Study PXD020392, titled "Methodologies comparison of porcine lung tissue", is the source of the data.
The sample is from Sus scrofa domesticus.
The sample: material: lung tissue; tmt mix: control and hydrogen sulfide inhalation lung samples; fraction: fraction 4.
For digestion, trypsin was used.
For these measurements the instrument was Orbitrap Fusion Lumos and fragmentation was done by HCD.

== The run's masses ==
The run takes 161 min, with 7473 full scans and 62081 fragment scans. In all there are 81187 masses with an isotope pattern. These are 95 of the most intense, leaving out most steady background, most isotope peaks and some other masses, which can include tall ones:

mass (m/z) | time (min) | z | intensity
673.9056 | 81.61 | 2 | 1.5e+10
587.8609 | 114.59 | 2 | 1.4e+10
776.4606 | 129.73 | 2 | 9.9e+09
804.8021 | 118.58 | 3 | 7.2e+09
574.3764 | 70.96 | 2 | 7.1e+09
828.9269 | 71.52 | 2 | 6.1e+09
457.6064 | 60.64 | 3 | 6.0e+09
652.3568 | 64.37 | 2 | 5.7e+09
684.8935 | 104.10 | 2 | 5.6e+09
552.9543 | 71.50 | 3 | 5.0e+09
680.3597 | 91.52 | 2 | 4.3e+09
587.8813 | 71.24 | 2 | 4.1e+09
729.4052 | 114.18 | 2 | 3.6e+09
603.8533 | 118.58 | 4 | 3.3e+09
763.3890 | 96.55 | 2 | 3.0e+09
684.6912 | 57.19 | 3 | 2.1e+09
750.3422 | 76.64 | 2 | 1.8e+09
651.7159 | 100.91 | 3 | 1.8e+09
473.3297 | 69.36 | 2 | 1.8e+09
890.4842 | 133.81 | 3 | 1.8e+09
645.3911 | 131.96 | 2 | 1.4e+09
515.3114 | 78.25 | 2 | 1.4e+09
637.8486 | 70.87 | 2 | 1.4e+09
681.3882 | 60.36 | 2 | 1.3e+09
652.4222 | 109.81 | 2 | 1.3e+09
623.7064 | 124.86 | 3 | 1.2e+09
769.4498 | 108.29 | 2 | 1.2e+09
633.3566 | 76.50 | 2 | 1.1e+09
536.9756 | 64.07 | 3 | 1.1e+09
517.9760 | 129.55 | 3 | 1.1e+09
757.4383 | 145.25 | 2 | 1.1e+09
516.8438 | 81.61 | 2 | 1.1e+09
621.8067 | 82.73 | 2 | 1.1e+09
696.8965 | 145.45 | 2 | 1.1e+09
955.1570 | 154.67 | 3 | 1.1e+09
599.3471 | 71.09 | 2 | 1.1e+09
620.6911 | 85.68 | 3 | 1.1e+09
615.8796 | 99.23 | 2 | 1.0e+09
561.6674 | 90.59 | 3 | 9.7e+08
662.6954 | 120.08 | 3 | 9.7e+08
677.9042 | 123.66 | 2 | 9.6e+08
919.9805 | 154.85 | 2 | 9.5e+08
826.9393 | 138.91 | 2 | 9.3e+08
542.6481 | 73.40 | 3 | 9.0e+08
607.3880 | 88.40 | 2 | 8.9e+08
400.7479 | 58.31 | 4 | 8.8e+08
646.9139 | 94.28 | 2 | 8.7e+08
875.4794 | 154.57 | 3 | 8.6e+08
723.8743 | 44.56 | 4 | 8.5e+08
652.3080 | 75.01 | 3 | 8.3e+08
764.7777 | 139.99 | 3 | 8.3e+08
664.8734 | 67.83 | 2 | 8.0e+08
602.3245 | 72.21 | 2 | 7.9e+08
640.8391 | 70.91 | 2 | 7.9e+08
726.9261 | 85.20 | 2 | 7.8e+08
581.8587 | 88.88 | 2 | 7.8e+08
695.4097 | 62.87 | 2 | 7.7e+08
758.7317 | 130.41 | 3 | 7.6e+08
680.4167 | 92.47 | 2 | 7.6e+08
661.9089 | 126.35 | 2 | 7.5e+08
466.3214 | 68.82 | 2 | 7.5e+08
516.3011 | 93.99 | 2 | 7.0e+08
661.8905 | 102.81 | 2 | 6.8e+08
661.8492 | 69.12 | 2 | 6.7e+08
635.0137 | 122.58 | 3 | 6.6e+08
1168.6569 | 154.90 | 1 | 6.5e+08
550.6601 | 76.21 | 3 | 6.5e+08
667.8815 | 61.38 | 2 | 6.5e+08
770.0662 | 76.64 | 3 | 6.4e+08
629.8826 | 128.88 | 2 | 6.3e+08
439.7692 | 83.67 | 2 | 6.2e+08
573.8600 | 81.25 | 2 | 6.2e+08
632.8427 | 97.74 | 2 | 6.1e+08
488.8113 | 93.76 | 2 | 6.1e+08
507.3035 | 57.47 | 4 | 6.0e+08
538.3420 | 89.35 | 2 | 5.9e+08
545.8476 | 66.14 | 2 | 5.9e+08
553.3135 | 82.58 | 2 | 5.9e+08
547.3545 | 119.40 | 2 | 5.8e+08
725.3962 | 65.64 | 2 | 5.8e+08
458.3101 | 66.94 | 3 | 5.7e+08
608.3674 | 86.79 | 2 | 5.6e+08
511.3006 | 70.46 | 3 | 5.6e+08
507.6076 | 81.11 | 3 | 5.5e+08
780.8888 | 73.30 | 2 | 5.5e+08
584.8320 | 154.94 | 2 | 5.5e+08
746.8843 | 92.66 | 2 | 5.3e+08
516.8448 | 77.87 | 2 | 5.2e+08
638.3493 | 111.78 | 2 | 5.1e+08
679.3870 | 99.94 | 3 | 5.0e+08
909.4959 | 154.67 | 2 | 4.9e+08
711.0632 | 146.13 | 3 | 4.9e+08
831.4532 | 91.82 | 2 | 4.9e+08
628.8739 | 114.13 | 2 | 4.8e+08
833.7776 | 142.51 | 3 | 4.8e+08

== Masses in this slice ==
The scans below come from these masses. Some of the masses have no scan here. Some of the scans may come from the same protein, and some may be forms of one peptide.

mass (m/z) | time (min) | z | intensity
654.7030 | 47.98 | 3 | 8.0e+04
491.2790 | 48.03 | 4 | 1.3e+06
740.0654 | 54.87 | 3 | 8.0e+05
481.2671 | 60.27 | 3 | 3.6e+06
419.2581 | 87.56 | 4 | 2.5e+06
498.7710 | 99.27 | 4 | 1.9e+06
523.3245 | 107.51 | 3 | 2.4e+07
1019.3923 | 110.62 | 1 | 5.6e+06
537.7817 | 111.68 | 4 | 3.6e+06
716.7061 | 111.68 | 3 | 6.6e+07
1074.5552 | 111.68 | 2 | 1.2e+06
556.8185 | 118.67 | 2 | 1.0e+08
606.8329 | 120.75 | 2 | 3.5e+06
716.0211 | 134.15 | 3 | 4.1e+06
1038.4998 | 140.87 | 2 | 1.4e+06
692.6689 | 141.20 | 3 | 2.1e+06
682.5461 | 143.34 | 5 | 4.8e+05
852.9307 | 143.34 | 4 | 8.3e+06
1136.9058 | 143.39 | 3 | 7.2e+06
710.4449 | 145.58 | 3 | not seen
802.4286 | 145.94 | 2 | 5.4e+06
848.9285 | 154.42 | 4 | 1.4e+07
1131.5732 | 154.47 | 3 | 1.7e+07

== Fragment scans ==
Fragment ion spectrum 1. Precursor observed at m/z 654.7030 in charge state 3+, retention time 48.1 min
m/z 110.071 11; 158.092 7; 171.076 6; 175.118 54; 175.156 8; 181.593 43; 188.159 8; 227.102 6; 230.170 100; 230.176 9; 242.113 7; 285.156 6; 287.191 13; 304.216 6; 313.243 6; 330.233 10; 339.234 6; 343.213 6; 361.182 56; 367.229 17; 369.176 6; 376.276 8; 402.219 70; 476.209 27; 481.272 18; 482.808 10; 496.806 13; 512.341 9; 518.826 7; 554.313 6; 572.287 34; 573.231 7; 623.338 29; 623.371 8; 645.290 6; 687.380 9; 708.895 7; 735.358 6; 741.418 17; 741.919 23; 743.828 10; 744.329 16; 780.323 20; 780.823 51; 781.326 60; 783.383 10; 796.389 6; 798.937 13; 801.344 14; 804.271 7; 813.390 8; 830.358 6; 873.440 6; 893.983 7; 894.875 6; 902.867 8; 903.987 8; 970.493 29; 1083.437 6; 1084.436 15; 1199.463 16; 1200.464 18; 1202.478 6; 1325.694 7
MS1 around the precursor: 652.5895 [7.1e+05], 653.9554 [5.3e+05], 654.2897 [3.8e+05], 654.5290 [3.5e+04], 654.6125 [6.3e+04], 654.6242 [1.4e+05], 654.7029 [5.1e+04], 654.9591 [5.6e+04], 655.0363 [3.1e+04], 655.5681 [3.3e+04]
Ranking:
1. [TMT6plex]-HNPGK[TMT6plex]PGEGTPIGSR | 90%
Protein: C3H1-type domain-containing protein (ZC3H7B, A0A8D1MTT0)
Ion assignments: 110.071 (immonium H); 158.092 (y1-NH3); 175.118 (y1); 230.170 (intact tag); 339.234 (a1); 367.229 (b1); 481.272 (b2); 496.806 (b5++); 687.380 (y7); 741.418 (y13++); 741.919 (y13++ iso1); 873.440 (y9); 970.493 (y10)

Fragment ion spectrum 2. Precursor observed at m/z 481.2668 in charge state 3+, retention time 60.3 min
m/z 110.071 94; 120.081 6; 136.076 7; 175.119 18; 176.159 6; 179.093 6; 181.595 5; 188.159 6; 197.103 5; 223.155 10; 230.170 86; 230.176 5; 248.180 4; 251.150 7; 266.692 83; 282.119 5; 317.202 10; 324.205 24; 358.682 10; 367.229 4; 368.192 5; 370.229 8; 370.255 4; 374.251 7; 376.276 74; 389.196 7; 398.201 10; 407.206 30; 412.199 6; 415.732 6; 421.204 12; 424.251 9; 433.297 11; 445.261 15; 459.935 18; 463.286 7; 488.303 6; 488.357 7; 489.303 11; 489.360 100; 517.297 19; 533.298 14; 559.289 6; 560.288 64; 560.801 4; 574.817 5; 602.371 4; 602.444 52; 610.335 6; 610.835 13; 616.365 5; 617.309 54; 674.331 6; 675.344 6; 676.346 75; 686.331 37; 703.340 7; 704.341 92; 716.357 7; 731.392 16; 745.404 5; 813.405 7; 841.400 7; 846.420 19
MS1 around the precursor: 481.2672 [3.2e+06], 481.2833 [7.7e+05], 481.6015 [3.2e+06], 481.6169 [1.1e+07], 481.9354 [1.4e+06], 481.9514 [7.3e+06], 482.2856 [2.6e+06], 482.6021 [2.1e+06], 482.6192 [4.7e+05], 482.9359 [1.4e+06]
Ranking:
1. [TMT6plex]-M[Oxidation]GFVDDK[TMT6plex]R | 90%
Protein: Dipeptidyl peptidase 4 (DPP4, P22411)
Ion assignments: 120.081 (immonium F); 175.119 (y1); 230.170 (intact tag); 266.692 (y2++); 324.205 (y3++); 370.229 (b2-CH4SO); 459.935 (precursor-CH4SO+++); 517.297 (b3-CH4SO); 533.298 (y7++); 616.365 (b4-CH4SO); 731.392 (b5-CH4SO); 745.404 (y4-NH3); 846.420 (b6-CH4SO)
Likely interfering peptide: [TMT6plex]-SQDGSHLLK[TMT6plex] (3+), giving 376.276 (y1); 445.261 (b2); 489.360 (y2); 560.288 (b3); 602.444 (y3); 617.309 (b4); 704.341 (b5); 841.400 (b6)

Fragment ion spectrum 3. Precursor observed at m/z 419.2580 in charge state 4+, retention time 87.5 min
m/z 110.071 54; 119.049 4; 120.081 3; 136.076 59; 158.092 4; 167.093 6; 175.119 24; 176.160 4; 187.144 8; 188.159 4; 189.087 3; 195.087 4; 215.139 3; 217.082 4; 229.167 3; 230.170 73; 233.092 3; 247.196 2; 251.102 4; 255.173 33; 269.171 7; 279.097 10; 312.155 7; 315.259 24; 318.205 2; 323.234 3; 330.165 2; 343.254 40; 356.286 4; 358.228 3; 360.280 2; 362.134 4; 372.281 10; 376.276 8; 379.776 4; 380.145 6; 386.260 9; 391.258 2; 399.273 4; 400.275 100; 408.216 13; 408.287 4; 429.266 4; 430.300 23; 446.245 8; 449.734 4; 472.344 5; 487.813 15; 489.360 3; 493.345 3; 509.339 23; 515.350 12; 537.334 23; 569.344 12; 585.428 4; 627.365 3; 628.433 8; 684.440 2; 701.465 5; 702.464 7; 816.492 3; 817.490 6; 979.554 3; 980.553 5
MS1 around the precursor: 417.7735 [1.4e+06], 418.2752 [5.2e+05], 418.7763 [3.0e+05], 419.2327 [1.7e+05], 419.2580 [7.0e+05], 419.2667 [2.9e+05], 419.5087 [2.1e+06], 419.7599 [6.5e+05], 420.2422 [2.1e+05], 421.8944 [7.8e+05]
Ranking:
1. [TMT6plex]-LGHYDTLIK[TMT6plex]R | 99%
Protein: Protein S100-A12 (S100A12, P80310)
Ion assignments: 110.071 (immonium H); 136.076 (immonium Y); 158.092 (y1-NH3); 167.093 (internal GH-CO); 175.119 (y1); 187.144 (internal TL-CO); 189.087 (internal DT-CO); 195.087 (internal GH); 215.139 (internal TL); 217.082 (internal DT); 230.170 (intact tag); 251.102 (internal YD-CO); 269.171 (b3++); 279.097 (internal YD); 312.155 (internal DTL-H2O); 315.259 (a1); 323.234 (y3++); 330.165 (internal DTL); 343.254 (b1); 362.134 (internal YDT-H2O); 372.281 (a2); 379.776 (y4++); 380.145 (internal YDT); 400.275 (b2); 408.216 (b5++); 430.300 (y5++); 449.734 (b6-H2O++); 487.813 (y6++); 509.339 (a3); 515.350 (y2-NH3); 537.334 (b3); 569.344 (y7++); 628.433 (y3-NH3)

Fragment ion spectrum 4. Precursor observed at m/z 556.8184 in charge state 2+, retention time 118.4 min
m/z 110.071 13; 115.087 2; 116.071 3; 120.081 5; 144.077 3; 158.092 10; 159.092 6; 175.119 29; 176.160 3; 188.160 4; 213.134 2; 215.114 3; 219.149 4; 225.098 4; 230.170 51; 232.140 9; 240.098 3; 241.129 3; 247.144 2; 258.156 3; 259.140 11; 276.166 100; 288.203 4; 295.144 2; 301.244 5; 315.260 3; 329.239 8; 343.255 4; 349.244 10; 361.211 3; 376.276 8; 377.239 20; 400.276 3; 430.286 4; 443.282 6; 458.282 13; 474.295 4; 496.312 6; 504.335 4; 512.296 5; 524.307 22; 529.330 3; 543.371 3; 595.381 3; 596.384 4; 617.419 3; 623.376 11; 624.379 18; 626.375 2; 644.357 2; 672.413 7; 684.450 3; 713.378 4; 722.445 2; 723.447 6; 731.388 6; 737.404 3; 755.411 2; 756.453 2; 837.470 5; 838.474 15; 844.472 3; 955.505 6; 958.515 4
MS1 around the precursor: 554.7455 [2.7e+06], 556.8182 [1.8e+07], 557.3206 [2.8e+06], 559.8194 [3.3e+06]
Ranking:
1. [TMT6plex]-FFVVDTR | 99%
Protein: Dipeptidyl peptidase 4 (DPP4, P22411)
Ion assignments: 120.081 (immonium F); 158.092 (y1-NH3); 175.119 (y1); 219.149 (internal FV-CO); 230.170 (intact tag); 247.144 (internal FV); 258.156 (y2-H2O); 259.140 (y2-NH3); 276.166 (y2); 349.244 (a1); 377.239 (b1); 496.312 (a2); 524.307 (b2); 595.381 (a3); 623.376 (b3); 722.445 (b4); 837.470 (b5)

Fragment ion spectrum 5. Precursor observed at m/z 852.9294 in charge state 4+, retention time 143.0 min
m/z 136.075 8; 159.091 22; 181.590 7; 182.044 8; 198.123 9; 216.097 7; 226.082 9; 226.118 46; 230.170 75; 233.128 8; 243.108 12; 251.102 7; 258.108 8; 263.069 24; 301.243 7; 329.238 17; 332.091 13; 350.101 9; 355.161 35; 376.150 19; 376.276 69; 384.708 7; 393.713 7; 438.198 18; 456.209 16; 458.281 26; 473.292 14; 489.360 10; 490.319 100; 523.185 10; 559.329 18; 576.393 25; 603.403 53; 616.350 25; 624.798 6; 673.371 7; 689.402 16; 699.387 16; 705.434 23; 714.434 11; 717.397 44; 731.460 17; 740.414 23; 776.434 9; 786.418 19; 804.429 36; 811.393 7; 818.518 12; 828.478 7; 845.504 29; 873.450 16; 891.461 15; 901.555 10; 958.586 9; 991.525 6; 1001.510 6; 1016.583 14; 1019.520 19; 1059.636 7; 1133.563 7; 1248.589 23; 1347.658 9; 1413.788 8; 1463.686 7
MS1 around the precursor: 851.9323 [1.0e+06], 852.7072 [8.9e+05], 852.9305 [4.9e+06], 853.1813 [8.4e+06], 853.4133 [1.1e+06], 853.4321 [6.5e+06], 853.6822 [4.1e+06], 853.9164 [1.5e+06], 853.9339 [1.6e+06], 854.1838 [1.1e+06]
Ranking:
1. [TMT6plex]-VETGTSSQNDVDM[Oxidation]SWIPQETLNQINK[TMT6plex] | 99%
Protein: Translocon-associated protein subunit alpha (A0A480J3H0)
Ion assignments: 159.091 (immonium W); 198.123 (internal PQ-CO); 216.097 (internal SQ); 226.118 (internal PQ); 230.170 (intact tag); 243.108 (internal QN); 258.108 (internal QE); 263.069 (internal DM[Oxidation]); 301.243 (a1); 329.238 (b1); 332.091 (internal DM[Oxidation]S-H2O); 350.101 (internal DM[Oxidation]S); 355.161 (internal PQE); 376.276 (y1); 456.209 (internal PQET); 458.281 (b2); 473.292 (y2-NH3); 490.319 (y2); 559.329 (b3); 603.403 (y3); 616.350 (b4); 689.402 (a5); 699.387 (b5-H2O); 714.434 (y4-NH3); 717.397 (b5); 731.460 (y4); 776.434 (a6); 786.418 (b6-H2O); 804.429 (b6); 828.478 (y5-NH3); 845.504 (y5); 873.450 (b7-H2O); 891.461 (b7); 958.586 (y6); 991.525 (a8); 1001.510 (b8-H2O); 1019.520 (b8); 1059.636 (y7); 1133.563 (b9); 1248.589 (b10); 1347.658 (b11); 1413.788 (y10)

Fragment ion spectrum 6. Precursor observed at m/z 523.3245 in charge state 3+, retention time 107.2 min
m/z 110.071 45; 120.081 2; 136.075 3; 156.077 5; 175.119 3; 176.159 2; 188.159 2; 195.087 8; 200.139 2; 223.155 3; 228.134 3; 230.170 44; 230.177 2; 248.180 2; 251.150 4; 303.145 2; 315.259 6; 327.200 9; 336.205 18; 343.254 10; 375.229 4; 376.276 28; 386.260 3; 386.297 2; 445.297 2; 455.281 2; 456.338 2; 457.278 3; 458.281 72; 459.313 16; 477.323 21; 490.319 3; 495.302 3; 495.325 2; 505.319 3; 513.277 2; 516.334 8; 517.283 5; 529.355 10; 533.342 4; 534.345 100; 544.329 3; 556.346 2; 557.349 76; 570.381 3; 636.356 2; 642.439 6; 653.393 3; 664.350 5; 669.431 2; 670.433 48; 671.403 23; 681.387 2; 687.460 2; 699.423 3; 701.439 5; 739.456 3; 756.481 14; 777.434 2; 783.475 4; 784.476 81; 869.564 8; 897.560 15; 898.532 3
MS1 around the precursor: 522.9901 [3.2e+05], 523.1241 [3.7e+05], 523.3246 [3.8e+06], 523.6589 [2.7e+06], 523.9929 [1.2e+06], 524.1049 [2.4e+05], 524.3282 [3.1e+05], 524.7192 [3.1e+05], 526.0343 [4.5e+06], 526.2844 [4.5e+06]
Ranking:
1. [TMT6plex]-LDVINLHGTK[TMT6plex] | 99%
Protein: Dipeptidyl peptidase 4 (DPP4, P22411)
Ion assignments: 110.071 (immonium H); 195.087 (internal HG); 200.139 (internal IN-CO); 223.155 (internal LH-CO); 228.134 (internal IN); 230.170 (intact tag); 251.150 (internal LH); 315.259 (a1); 327.200 (y4-H2O++); 336.205 (y4++); 343.254 (b1); 376.276 (y1); 458.281 (b2); 459.313 (y2-H2O); 477.323 (y2); 516.334 (y3-H2O); 529.355 (a3); 534.345 (y3); 557.349 (b3); 642.439 (a4); 653.393 (y4-H2O); 670.433 (b4); 671.403 (y4); 756.481 (a5); 784.476 (b5); 869.564 (a6); 897.560 (b6); 898.532 (y6)

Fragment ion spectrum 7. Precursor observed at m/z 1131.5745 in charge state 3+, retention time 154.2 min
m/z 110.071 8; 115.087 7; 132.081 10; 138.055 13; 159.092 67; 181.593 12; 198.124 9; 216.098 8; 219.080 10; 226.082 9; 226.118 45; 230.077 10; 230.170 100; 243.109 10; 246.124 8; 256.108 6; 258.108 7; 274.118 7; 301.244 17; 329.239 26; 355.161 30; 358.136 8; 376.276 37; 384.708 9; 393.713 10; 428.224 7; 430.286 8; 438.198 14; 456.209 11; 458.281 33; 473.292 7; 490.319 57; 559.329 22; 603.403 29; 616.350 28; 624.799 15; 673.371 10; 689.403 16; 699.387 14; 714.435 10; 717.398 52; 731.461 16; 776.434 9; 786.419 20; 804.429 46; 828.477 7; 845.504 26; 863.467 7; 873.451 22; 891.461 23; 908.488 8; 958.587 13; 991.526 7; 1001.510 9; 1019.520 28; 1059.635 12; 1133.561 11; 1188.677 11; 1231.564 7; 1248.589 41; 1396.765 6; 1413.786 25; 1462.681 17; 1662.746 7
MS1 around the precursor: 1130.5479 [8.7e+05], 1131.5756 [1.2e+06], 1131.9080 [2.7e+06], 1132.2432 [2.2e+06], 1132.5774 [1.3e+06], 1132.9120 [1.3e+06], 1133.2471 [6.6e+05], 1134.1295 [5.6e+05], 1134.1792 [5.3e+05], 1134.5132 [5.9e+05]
Against scan 5, this peptide measures about 15.99 Da lighter. The peaks in common include scan 5's y1, y2, y3, y4, y5, y6, y7 and y10.
Ranking:
1. [TMT6plex]-VETGTSSQNDVDMSWIPQETLNQINK[TMT6plex] | 99%
Protein: Translocon-associated protein subunit alpha (A0A480J3H0)
Ion assignments: 159.092 (immonium W); 198.124 (internal PQ-CO); 216.098 (internal SQ); 219.080 (internal MS); 226.118 (internal PQ); 230.077 (internal ND); 230.170 (intact tag); 243.109 (internal QN); 246.124 (internal SW-CO); 256.108 (internal SW-H2O); 258.108 (internal QE); 274.118 (internal SW); 301.244 (a1); 329.239 (b1); 355.161 (internal PQE); 358.136 (internal QND); 376.276 (y1); 430.286 (a2); 456.209 (internal PQET); 458.281 (b2); 473.292 (y2-NH3); 490.319 (y2); 559.329 (b3); 603.403 (y3); 616.350 (b4); 689.403 (a5); 699.387 (b5-H2O); 714.435 (y4-NH3); 717.398 (b5); 731.461 (y4); 776.434 (a6); 786.419 (b6-H2O); 804.429 (b6); 828.477 (y5-NH3); 845.504 (y5); 863.467 (a7); 873.451 (b7-H2O); 891.461 (b7); 958.587 (y6); 991.526 (a8); 1001.510 (b8-H2O); 1019.520 (b8); 1059.635 (y7); 1133.561 (b9); 1188.677 (y8); 1231.564 (b10-NH3); 1248.589 (b10); 1396.765 (y10-NH3); 1413.786 (y10); 1462.681 (b12); 1662.746 (b14-H2O)

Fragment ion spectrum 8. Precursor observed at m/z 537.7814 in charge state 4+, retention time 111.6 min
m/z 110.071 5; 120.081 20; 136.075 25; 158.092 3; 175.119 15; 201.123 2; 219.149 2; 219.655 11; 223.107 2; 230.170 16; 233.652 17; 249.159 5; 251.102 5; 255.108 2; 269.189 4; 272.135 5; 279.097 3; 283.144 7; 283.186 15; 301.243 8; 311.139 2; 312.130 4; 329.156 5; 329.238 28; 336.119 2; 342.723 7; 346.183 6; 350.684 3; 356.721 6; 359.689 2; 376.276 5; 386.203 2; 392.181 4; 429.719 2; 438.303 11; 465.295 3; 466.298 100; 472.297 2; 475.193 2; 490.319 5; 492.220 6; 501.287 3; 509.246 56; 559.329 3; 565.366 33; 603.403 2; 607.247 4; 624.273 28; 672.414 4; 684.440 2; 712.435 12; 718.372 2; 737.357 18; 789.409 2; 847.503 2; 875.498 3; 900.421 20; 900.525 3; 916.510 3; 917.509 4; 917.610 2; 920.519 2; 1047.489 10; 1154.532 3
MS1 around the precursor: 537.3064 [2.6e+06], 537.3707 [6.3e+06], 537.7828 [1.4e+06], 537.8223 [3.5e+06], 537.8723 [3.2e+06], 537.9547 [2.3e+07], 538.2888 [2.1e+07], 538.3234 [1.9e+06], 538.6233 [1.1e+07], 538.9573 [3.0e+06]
Ranking:
1. [TMT6plex]-HSYTASYDIYDLNK[TMT6plex] | 90%
Protein: Dipeptidyl peptidase 4 (DPP4, P22411)
Ion assignments: 110.071 (immonium H); 136.075 (immonium Y); 230.170 (intact tag); 350.684 (b4-H2O++); 359.689 (b4++); 376.276 (y1); 386.203 (b5-H2O++); 429.719 (b6-H2O++); 490.319 (y2); 603.403 (y3); 718.372 (b4); 789.409 (b5); 1154.532 (b8)

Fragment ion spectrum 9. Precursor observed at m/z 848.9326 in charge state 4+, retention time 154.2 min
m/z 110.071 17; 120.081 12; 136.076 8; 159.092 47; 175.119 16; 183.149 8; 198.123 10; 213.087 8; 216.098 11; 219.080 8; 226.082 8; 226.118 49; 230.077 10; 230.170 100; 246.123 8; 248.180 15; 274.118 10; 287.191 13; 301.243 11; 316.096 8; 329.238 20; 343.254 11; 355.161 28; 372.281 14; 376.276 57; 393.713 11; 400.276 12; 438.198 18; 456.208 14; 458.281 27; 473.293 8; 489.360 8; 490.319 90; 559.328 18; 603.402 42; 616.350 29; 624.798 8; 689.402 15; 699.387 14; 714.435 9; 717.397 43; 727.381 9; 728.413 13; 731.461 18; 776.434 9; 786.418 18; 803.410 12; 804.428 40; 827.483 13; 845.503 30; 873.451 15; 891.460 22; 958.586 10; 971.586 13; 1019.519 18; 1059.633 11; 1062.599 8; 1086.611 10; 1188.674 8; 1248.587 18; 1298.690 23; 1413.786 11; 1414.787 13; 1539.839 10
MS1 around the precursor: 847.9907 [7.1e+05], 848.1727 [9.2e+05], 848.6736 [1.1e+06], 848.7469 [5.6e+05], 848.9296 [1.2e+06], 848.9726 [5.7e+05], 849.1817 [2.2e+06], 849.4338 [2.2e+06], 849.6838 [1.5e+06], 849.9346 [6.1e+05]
The same neutral mass as scan 7, at another charge and at about the same time. Recurring here: that scan's y2, y3, y4, y5, y6, y7, y8 and y10.
Ranking:
1. [TMT6plex]-VETGTSSQNDVDMSWIPQETLNQINK[TMT6plex] | 99%
Protein: Translocon-associated protein subunit alpha (A0A480J3H0)
Ion assignments: 159.092 (immonium W); 198.123 (internal PQ-CO); 216.098 (internal SQ); 219.080 (internal MS); 226.118 (internal PQ); 230.077 (internal ND); 230.170 (intact tag); 246.123 (internal SW-CO); 274.118 (internal SW); 301.243 (a1); 329.238 (b1); 355.161 (internal PQE); 376.276 (y1); 456.208 (internal PQET); 458.281 (b2); 473.293 (y2-NH3); 490.319 (y2); 559.328 (b3); 603.402 (y3); 616.350 (b4); 689.402 (a5); 699.387 (b5-H2O); 714.435 (y4-NH3); 717.397 (b5); 731.461 (y4); 776.434 (a6); 786.418 (b6-H2O); 804.428 (b6); 845.503 (y5); 873.451 (b7-H2O); 891.460 (b7); 958.586 (y6); 1019.519 (b8); 1059.633 (y7); 1188.674 (y8); 1248.587 (b10); 1413.786 (y10); 1414.787 (y10 iso1)

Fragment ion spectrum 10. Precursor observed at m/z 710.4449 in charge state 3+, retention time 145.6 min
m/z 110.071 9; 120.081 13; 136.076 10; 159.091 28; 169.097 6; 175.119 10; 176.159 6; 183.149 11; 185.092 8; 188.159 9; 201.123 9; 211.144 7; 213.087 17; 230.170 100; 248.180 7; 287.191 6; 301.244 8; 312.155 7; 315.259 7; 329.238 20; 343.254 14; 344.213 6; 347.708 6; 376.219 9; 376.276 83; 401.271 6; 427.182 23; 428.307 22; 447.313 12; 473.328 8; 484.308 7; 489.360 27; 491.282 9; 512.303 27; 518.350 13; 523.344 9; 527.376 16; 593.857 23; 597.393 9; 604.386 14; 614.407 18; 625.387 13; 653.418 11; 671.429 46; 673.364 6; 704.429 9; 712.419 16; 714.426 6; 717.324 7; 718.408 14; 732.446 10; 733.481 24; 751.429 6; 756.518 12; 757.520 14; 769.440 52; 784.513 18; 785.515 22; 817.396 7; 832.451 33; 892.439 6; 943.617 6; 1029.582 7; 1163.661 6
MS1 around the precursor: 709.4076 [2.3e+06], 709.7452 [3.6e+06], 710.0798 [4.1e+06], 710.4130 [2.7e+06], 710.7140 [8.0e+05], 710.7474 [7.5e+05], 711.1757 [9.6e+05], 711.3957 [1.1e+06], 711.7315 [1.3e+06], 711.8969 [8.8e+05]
Ranking:
1. [TMT6plex]-LLEEK[TMT6plex]DPIPLFK[TMT6plex] | 99%
Protein: Large ribosomal subunit protein bL28m (A0A8D1SPH3)
Ion assignments: 120.081 (immonium F); 230.170 (intact tag); 315.259 (a1); 343.254 (b1); 376.276 (y1); 523.344 (y2); 593.857 (b6++); 714.426 (b4); 733.481 (y4); 943.617 (y6)
Likely interfering peptide: [TMT6plex]-VVVSGLPPSGSWQDLK[TMT6plex] (3+), giving 428.307 (b2); 489.360 (y2); 527.376 (b3); 604.386 (y3); 614.407 (b4); 671.429 (b5); 732.446 (y4); 784.513 (b6)

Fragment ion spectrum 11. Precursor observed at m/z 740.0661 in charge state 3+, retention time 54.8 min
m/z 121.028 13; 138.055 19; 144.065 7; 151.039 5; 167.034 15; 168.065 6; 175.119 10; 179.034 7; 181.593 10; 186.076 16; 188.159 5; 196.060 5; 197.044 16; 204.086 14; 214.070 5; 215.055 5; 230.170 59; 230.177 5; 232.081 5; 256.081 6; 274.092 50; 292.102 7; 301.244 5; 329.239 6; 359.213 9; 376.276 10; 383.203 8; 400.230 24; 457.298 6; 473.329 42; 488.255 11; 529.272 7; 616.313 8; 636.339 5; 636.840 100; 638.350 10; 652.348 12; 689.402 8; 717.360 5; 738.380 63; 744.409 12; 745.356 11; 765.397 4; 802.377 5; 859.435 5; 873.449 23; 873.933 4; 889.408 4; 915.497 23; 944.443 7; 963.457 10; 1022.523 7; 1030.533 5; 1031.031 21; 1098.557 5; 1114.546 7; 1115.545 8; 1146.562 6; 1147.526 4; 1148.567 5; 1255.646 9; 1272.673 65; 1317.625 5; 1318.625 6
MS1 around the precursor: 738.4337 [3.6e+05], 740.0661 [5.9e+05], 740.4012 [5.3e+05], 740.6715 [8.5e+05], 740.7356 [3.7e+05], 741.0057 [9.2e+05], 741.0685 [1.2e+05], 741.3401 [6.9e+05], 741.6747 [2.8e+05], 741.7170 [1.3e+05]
Ranking:
1. [TMT6plex]-EEQEGSGK[TMT6plex]PESEPK[TMT6plex] | 99%
Protein: Rho guanine nucleotide exchange factor 40 (A0A8D1JJT3)
Ion assignments: 230.170 (intact tag); 359.213 (b1); 376.276 (y1); 473.329 (y2); 488.255 (b2); 616.313 (b3); 652.348 (b8++); 689.402 (y4); 717.360 (a4); 745.356 (b4); 765.397 (b10++); 802.377 (b5); 889.408 (b6); 915.497 (y6)

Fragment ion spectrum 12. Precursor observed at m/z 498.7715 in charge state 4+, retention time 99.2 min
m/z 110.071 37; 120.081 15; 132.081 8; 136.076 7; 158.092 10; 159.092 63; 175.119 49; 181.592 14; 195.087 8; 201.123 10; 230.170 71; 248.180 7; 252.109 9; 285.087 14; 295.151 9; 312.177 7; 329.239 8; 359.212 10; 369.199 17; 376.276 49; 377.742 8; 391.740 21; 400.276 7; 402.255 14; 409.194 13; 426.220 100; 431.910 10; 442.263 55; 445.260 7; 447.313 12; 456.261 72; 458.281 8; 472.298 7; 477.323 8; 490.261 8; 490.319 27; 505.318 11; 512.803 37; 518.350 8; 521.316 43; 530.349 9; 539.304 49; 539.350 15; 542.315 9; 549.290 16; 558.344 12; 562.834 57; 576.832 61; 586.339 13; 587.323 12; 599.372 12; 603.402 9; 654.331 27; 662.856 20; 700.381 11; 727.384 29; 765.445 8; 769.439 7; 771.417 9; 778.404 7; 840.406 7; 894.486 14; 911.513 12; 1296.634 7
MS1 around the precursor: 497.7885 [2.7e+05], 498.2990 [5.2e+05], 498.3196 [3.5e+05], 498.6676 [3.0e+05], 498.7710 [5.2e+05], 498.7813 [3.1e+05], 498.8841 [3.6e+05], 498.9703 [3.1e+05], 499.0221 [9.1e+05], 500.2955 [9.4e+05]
Ranking:
1. [TMT6plex]-VARPEELQWDLGGHR | 99%
Protein: Rho guanine nucleotide exchange factor 40 (A0A8D1JJT3)
Ion assignments: 110.071 (immonium H); 158.092 (y1-NH3); 159.092 (immonium W); 175.119 (y1); 195.087 (internal GH); 230.170 (intact tag); 252.109 (internal GGH); 295.151 (y2-NH3); 312.177 (y2); 329.239 (b1); 369.199 (y3); 391.740 (b5++); 400.276 (b2); 409.194 (y4-NH3); 426.220 (y4); 456.261 (b6++); 512.803 (b7++); 539.304 (y5); 539.350 (b3-NH3); 576.832 (b8++); 654.331 (y6); 727.384 (b10++); 765.445 (b5-NH3); 840.406 (y7); 894.486 (b6-NH3); 911.513 (b6)

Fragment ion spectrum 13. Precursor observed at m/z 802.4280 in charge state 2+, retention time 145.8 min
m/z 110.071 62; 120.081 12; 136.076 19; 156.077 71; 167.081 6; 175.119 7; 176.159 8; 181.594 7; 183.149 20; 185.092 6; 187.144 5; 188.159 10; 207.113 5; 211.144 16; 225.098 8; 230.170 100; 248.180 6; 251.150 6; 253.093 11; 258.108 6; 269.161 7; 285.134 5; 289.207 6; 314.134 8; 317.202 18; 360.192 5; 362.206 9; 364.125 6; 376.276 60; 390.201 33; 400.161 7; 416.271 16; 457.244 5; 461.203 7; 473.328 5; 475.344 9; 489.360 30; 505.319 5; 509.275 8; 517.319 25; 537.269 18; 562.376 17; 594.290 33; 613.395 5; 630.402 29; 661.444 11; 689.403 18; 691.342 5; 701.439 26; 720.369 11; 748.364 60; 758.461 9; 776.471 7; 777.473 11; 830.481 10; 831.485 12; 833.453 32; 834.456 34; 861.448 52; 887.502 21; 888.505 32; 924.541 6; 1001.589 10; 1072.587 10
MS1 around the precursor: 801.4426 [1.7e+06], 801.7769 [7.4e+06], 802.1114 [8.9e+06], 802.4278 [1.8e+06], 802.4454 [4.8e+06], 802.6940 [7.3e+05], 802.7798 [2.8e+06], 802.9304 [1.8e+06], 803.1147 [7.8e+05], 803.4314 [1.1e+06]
Ranking:
1. [TMT6plex]-C[Carbamidomethyl]FGPGLPLYTLH | 99%
Protein: Dipeptidyl peptidase 4 (DPP4, P22411)
Ion assignments: 110.071 (immonium H); 120.081 (immonium F); 136.076 (immonium Y); 156.077 (y1); 230.170 (intact tag); 251.150 (y2-H2O); 269.161 (y2); 362.206 (a1); 390.201 (b1); 509.275 (a2); 537.269 (b2); 594.290 (b3); 691.342 (b4); 720.369 (a5); 748.364 (b5); 833.453 (a6); 834.456 (a6 iso1); 861.448 (b6)

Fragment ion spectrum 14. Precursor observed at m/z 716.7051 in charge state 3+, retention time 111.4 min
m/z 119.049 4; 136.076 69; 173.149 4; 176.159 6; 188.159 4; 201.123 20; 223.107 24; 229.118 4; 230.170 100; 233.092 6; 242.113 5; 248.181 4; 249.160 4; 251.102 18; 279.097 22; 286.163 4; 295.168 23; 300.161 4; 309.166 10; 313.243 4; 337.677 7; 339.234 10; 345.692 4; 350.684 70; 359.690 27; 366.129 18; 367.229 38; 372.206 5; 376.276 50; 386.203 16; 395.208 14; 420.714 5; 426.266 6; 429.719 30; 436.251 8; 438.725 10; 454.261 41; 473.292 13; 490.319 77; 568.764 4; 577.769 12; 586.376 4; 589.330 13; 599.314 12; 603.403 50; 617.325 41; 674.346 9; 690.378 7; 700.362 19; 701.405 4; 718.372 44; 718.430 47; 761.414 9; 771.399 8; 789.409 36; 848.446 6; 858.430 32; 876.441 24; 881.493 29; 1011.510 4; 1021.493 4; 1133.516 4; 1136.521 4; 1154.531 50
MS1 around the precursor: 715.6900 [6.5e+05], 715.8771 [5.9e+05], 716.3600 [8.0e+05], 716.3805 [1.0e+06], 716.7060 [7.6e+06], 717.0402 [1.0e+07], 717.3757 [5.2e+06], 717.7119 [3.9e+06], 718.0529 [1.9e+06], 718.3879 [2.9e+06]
The same neutral mass as scan 8, at another charge and at about the same time. The peaks in common include scan 8's b4, b4++, b5, b8, y1, y2 and y3.
Ranking:
1. [TMT6plex]-HSYTASYDIYDLNK[TMT6plex] | 99%
Protein: Dipeptidyl peptidase 4 (DPP4, P22411)
Ion assignments: 136.076 (immonium Y); 201.123 (internal DI-CO); 223.107 (internal SY-CO); 229.118 (internal DI); 230.170 (intact tag); 233.092 (internal SY-H2O); 251.102 (internal SY); 279.097 (internal YD); 300.161 (b3-H2O++); 309.166 (b3++); 339.234 (a1); 350.684 (b4-H2O++); 359.690 (b4++); 366.129 (internal SYD); 367.229 (b1); 376.276 (y1); 386.203 (b5-H2O++); 395.208 (b5++); 426.266 (a2); 429.719 (b6-H2O++); 436.251 (b2-H2O); 438.725 (b6++); 454.261 (b2); 473.292 (y2-NH3); 490.319 (y2); 568.764 (b8-H2O++); 577.769 (b8++); 586.376 (y3-NH3); 589.330 (a3); 599.314 (b3-H2O); 603.403 (y3); 617.325 (b3); 690.378 (a4); 700.362 (b4-H2O); 701.405 (y4-NH3); 718.372 (b4); 718.430 (y4); 761.414 (a5); 771.399 (b5-H2O); 789.409 (b5); 848.446 (a6); 858.430 (b6-H2O); 876.441 (b6); 881.493 (y5); 1021.493 (b7-H2O); 1136.521 (b8-H2O); 1154.531 (b8)

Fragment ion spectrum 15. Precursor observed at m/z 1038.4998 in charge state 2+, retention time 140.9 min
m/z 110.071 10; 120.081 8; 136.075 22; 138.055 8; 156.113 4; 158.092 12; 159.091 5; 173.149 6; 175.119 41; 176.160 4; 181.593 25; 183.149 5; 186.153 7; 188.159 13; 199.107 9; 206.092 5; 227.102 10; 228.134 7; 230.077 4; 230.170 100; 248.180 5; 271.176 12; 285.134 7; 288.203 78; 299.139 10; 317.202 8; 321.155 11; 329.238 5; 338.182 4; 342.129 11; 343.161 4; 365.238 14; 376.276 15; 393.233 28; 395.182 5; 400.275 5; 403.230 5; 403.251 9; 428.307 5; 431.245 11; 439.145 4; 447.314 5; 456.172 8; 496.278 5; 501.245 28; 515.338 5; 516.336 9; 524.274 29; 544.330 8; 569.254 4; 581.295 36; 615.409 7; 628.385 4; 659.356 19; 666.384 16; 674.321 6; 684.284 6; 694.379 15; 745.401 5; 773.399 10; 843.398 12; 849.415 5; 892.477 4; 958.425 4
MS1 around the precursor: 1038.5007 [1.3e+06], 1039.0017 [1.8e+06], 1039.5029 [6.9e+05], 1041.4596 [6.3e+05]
Ranking:
1. [TMT6plex]-YMGLPTPEDNLDYYR | 99%
Protein: Dipeptidyl peptidase 4 (DPP4, P22411)
Ion assignments: 136.075 (immonium Y); 158.092 (y1-NH3); 175.119 (y1); 230.170 (intact tag); 321.155 (y2-NH3); 338.182 (y2); 342.129 (internal PED); 343.161 (internal DNL); 365.238 (a1); 393.233 (b1); 456.172 (internal PEDN); 496.278 (a2); 501.245 (y3); 524.274 (b2); 569.254 (internal PEDNL); 581.295 (b3); 666.384 (a4); 684.284 (internal PEDNLD); 694.379 (b4); 843.398 (y6); 892.477 (b6); 958.425 (y7)

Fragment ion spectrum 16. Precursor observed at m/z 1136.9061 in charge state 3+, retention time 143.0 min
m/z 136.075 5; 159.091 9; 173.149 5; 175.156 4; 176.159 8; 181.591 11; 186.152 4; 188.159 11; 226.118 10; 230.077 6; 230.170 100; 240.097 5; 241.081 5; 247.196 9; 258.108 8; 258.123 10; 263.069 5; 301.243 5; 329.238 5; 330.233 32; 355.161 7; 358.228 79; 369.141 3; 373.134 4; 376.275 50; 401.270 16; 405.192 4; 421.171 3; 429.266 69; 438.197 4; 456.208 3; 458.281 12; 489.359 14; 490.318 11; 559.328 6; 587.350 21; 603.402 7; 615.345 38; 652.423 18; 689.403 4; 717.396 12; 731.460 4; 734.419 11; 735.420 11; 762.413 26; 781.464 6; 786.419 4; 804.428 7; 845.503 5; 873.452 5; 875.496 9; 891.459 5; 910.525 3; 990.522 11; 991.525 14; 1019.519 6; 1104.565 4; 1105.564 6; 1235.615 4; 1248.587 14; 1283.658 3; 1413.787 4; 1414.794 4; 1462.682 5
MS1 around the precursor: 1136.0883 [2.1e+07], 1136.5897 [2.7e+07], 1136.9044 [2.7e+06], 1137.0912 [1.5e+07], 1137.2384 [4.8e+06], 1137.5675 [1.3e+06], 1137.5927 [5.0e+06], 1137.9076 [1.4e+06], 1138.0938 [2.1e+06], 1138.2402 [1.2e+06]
Same neutral mass as scan 5, in a different charge state and at about the same time. Shared peaks include scan 5's b8, b10, y1, y2, y3, y4, y5 and y10.
Ranking:
1. [TMT6plex]-VETGTSSQNDVDM[Oxidation]SWIPQETLNQINK[TMT6plex] | 99%
Protein: Translocon-associated protein subunit alpha (A0A480J3H0)
Ion assignments: 159.091 (immonium W); 230.170 (intact tag); 301.243 (a1); 329.238 (b1); 355.161 (internal PQE); 376.275 (y1); 456.208 (internal PQET); 458.281 (b2); 490.318 (y2); 559.328 (b3); 603.402 (y3); 689.403 (a5); 717.396 (b5); 731.460 (y4); 786.419 (b6-H2O); 804.428 (b6); 845.503 (y5); 873.452 (b7-H2O); 891.459 (b7); 991.525 (a8); 1019.519 (b8); 1248.587 (b10); 1413.787 (y10); 1414.794 (y10 iso1); 1462.682 (b12)
Likely interfering peptide: [TMT6plex]-QAWFIDNEEQEYIK[TMT6plex] (2+), giving 429.266 (b2); 489.359 (y2); 615.345 (b3); 652.423 (y3); 762.413 (b4); 781.464 (y4); 875.496 (b5); 990.522 (b6); 1104.565 (b7)

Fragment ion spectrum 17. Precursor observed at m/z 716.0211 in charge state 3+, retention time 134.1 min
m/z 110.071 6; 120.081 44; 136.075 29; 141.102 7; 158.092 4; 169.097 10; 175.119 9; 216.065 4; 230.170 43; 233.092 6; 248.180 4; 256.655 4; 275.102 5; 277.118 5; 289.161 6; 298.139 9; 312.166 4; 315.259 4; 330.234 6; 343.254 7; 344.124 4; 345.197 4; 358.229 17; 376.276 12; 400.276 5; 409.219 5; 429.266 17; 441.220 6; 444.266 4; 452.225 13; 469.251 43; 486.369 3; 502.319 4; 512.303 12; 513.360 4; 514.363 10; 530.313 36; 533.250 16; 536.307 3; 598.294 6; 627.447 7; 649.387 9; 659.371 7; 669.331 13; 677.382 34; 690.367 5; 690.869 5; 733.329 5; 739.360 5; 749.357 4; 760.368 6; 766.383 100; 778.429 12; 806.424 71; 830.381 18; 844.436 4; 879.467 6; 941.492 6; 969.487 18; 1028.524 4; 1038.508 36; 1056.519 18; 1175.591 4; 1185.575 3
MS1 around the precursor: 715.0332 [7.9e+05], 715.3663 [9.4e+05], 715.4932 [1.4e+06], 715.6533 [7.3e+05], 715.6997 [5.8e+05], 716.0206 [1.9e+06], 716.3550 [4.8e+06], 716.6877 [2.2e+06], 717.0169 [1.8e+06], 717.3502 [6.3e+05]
Ranking:
1. [TMT6plex]-QATFEYSFIPAEPM[Oxidation]GGR | 90%
2. [TMT6plex]-QATFEYSFIPAEP[Oxidation]MGGR | 10%
The site of the modification is ambiguous.
Protein: Translocon-associated protein subunit alpha (A0A480J3H0)
Ion assignments for the first candidate: 120.081 (immonium F); 136.075 (immonium Y); 141.102 (internal PA-CO); 158.092 (y1-NH3); 169.097 (internal PA); 175.119 (y1); 230.170 (intact tag); 277.118 (internal FE); 289.161 (y3); 298.139 (internal PAE); 330.234 (a1); 358.229 (b1); 429.266 (b2); 469.251 (y5-CH4SO); 502.319 (a3); 512.303 (b3-H2O); 530.313 (b3); 533.250 (y5); 598.294 (y6-CH4SO); 649.387 (a4); 659.371 (b4-H2O); 669.331 (y7-CH4SO); 677.382 (b4); 733.329 (y7); 766.383 (y8-CH4SO); 778.429 (a5); 806.424 (b5); 830.381 (y8); 879.467 (y9-CH4SO); 941.492 (a6); 969.487 (b6); 1028.524 (a7); 1038.508 (b7-H2O); 1056.519 (b7); 1185.575 (b8-H2O)

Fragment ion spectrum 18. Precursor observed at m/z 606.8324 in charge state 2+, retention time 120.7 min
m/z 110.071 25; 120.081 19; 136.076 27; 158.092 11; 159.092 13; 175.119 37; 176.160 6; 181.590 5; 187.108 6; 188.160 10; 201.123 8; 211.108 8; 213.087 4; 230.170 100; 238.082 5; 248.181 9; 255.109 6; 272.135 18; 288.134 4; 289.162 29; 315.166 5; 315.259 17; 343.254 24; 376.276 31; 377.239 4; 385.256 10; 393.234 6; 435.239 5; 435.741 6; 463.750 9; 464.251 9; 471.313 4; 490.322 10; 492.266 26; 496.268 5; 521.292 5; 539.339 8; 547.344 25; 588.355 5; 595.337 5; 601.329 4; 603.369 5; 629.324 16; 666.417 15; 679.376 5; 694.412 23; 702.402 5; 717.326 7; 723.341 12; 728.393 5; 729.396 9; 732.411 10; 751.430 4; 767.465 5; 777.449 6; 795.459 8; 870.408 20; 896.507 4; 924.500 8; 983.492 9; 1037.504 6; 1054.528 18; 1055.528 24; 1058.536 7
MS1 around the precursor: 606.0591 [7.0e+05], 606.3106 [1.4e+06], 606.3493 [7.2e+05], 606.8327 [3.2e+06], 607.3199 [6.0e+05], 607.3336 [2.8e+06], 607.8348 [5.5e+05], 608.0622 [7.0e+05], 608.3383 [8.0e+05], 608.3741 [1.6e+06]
Ranking:
1. [TMT6plex]-LFGFTENR | 99%
Protein: Large ribosomal subunit protein mL44 (MRPL44, A0A8D0MQC7)
Ion assignments: 120.081 (immonium F); 158.092 (y1-NH3); 175.119 (y1); 230.170 (intact tag); 272.135 (y2-NH3); 289.162 (y2); 315.259 (a1); 343.254 (b1); 490.322 (b2); 547.344 (b3); 666.417 (a4); 694.412 (b4); 723.341 (y6); 767.465 (a5); 777.449 (b5-H2O); 795.459 (b5); 870.408 (y7); 896.507 (a6); 924.500 (b6)

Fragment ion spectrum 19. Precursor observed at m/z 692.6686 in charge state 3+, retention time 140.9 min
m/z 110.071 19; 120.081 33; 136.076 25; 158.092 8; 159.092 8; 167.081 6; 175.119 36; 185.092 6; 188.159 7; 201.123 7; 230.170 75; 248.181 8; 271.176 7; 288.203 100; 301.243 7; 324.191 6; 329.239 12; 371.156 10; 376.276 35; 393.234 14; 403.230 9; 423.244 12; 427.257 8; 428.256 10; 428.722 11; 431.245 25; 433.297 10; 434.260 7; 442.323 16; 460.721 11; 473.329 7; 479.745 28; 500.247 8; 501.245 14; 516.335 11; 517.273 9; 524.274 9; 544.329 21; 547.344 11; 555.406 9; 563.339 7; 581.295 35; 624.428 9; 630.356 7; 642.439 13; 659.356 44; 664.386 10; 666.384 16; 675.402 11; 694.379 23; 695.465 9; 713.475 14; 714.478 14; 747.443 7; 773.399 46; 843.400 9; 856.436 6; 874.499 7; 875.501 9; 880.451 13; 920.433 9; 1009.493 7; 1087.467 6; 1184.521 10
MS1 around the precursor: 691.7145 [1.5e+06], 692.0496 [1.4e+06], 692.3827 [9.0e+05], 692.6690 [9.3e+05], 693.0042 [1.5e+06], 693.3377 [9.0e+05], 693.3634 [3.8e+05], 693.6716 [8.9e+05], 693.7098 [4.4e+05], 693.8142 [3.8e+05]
The same neutral mass as scan 15, at another charge and at about the same time. Recurring here: scan 15's b1, b2, b3, b4, y1, y3 and y6.
Ranking:
1. [TMT6plex]-YMGLPTPEDNLDYYR | 99%
Protein: Dipeptidyl peptidase 4 (DPP4, P22411)
Ion assignments: 136.076 (immonium Y); 158.092 (y1-NH3); 175.119 (y1); 230.170 (intact tag); 393.234 (b1); 501.245 (y3); 524.274 (b2); 581.295 (b3); 666.384 (a4); 694.379 (b4); 843.400 (y6); 1087.467 (y8); 1184.521 (y9)

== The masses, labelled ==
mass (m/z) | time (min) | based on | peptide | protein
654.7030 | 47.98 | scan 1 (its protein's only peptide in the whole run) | [TMT6plex]-HNPGK[TMT6plex]PGEGTPIGSR | ZC3H7B (rests on one peptide)
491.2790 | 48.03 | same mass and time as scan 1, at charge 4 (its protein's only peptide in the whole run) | [TMT6plex]-HNPGK[TMT6plex]PGEGTPIGSR | ZC3H7B (rests on one peptide)
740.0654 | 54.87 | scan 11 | [TMT6plex]-EEQEGSGK[TMT6plex]PESEPK[TMT6plex] | Rho guanine nucleotide exchange factor 40 (A0A8D1JJT3)
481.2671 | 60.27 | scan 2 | [TMT6plex]-M[Oxidation]GFVDDK[TMT6plex]R | DPP4
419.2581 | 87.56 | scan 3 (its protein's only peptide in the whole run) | [TMT6plex]-LGHYDTLIK[TMT6plex]R | S100A12 (rests on one peptide)
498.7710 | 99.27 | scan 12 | [TMT6plex]-VARPEELQWDLGGHR | Rho guanine nucleotide exchange factor 40 (A0A8D1JJT3)
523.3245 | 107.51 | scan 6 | [TMT6plex]-LDVINLHGTK[TMT6plex] | DPP4
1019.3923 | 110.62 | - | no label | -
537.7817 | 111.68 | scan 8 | [TMT6plex]-HSYTASYDIYDLNK[TMT6plex] | DPP4
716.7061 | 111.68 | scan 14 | [TMT6plex]-HSYTASYDIYDLNK[TMT6plex] | DPP4
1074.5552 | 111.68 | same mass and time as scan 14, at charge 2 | [TMT6plex]-HSYTASYDIYDLNK[TMT6plex] | DPP4
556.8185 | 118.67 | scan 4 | [TMT6plex]-FFVVDTR | DPP4
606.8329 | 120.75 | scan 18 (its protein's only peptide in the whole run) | [TMT6plex]-LFGFTENR | MRPL44 (rests on one peptide)
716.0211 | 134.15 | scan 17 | [TMT6plex]-QATFEYSFIPAEPM[Oxidation]GGR (site uncertain) | Translocon-associated protein subunit alpha (A0A480J3H0)
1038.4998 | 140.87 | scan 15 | [TMT6plex]-YMGLPTPEDNLDYYR | DPP4
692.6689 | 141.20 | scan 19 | [TMT6plex]-YMGLPTPEDNLDYYR | DPP4
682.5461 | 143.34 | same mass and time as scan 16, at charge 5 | [TMT6plex]-VETGTSSQNDVDM[Oxidation]SWIPQETLNQINK[TMT6plex] | Translocon-associated protein subunit alpha (A0A480J3H0)
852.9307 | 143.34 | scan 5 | [TMT6plex]-VETGTSSQNDVDM[Oxidation]SWIPQETLNQINK[TMT6plex] | Translocon-associated protein subunit alpha (A0A480J3H0)
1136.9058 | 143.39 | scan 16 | [TMT6plex]-VETGTSSQNDVDM[Oxidation]SWIPQETLNQINK[TMT6plex] | Translocon-associated protein subunit alpha (A0A480J3H0)
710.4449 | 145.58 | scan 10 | [TMT6plex]-LLEEK[TMT6plex]DPIPLFK[TMT6plex] | Large ribosomal subunit protein bL28m (A0A8D1SPH3)
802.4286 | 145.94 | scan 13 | [TMT6plex]-C[Carbamidomethyl]FGPGLPLYTLH | DPP4
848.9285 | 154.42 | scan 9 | [TMT6plex]-VETGTSSQNDVDMSWIPQETLNQINK[TMT6plex] | Translocon-associated protein subunit alpha (A0A480J3H0)
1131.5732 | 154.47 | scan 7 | [TMT6plex]-VETGTSSQNDVDMSWIPQETLNQINK[TMT6plex] | Translocon-associated protein subunit alpha (A0A480J3H0)

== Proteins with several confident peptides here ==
- Scans 2, 4, 6, 8, 13, 14, 15 and 19: 6 peptides of Dipeptidyl peptidase 4 (DPP4, P22411). These scans cover residues 126-139, 268-274, 472-483, 514-523, 616-623 and 670-684 of its 766 residues.
- Scans 5, 7, 9, 16 and 17: 2 peptides of Translocon-associated protein subunit alpha (A0A480J3H0). These scans cover residues 151-167 and 241-266 of its 293 residues.
- Scans 11 and 12: 2 peptides of Rho guanine nucleotide exchange factor 40 (A0A8D1JJT3). These scans cover residues 431-444 and 651-665 of its 1518 residues.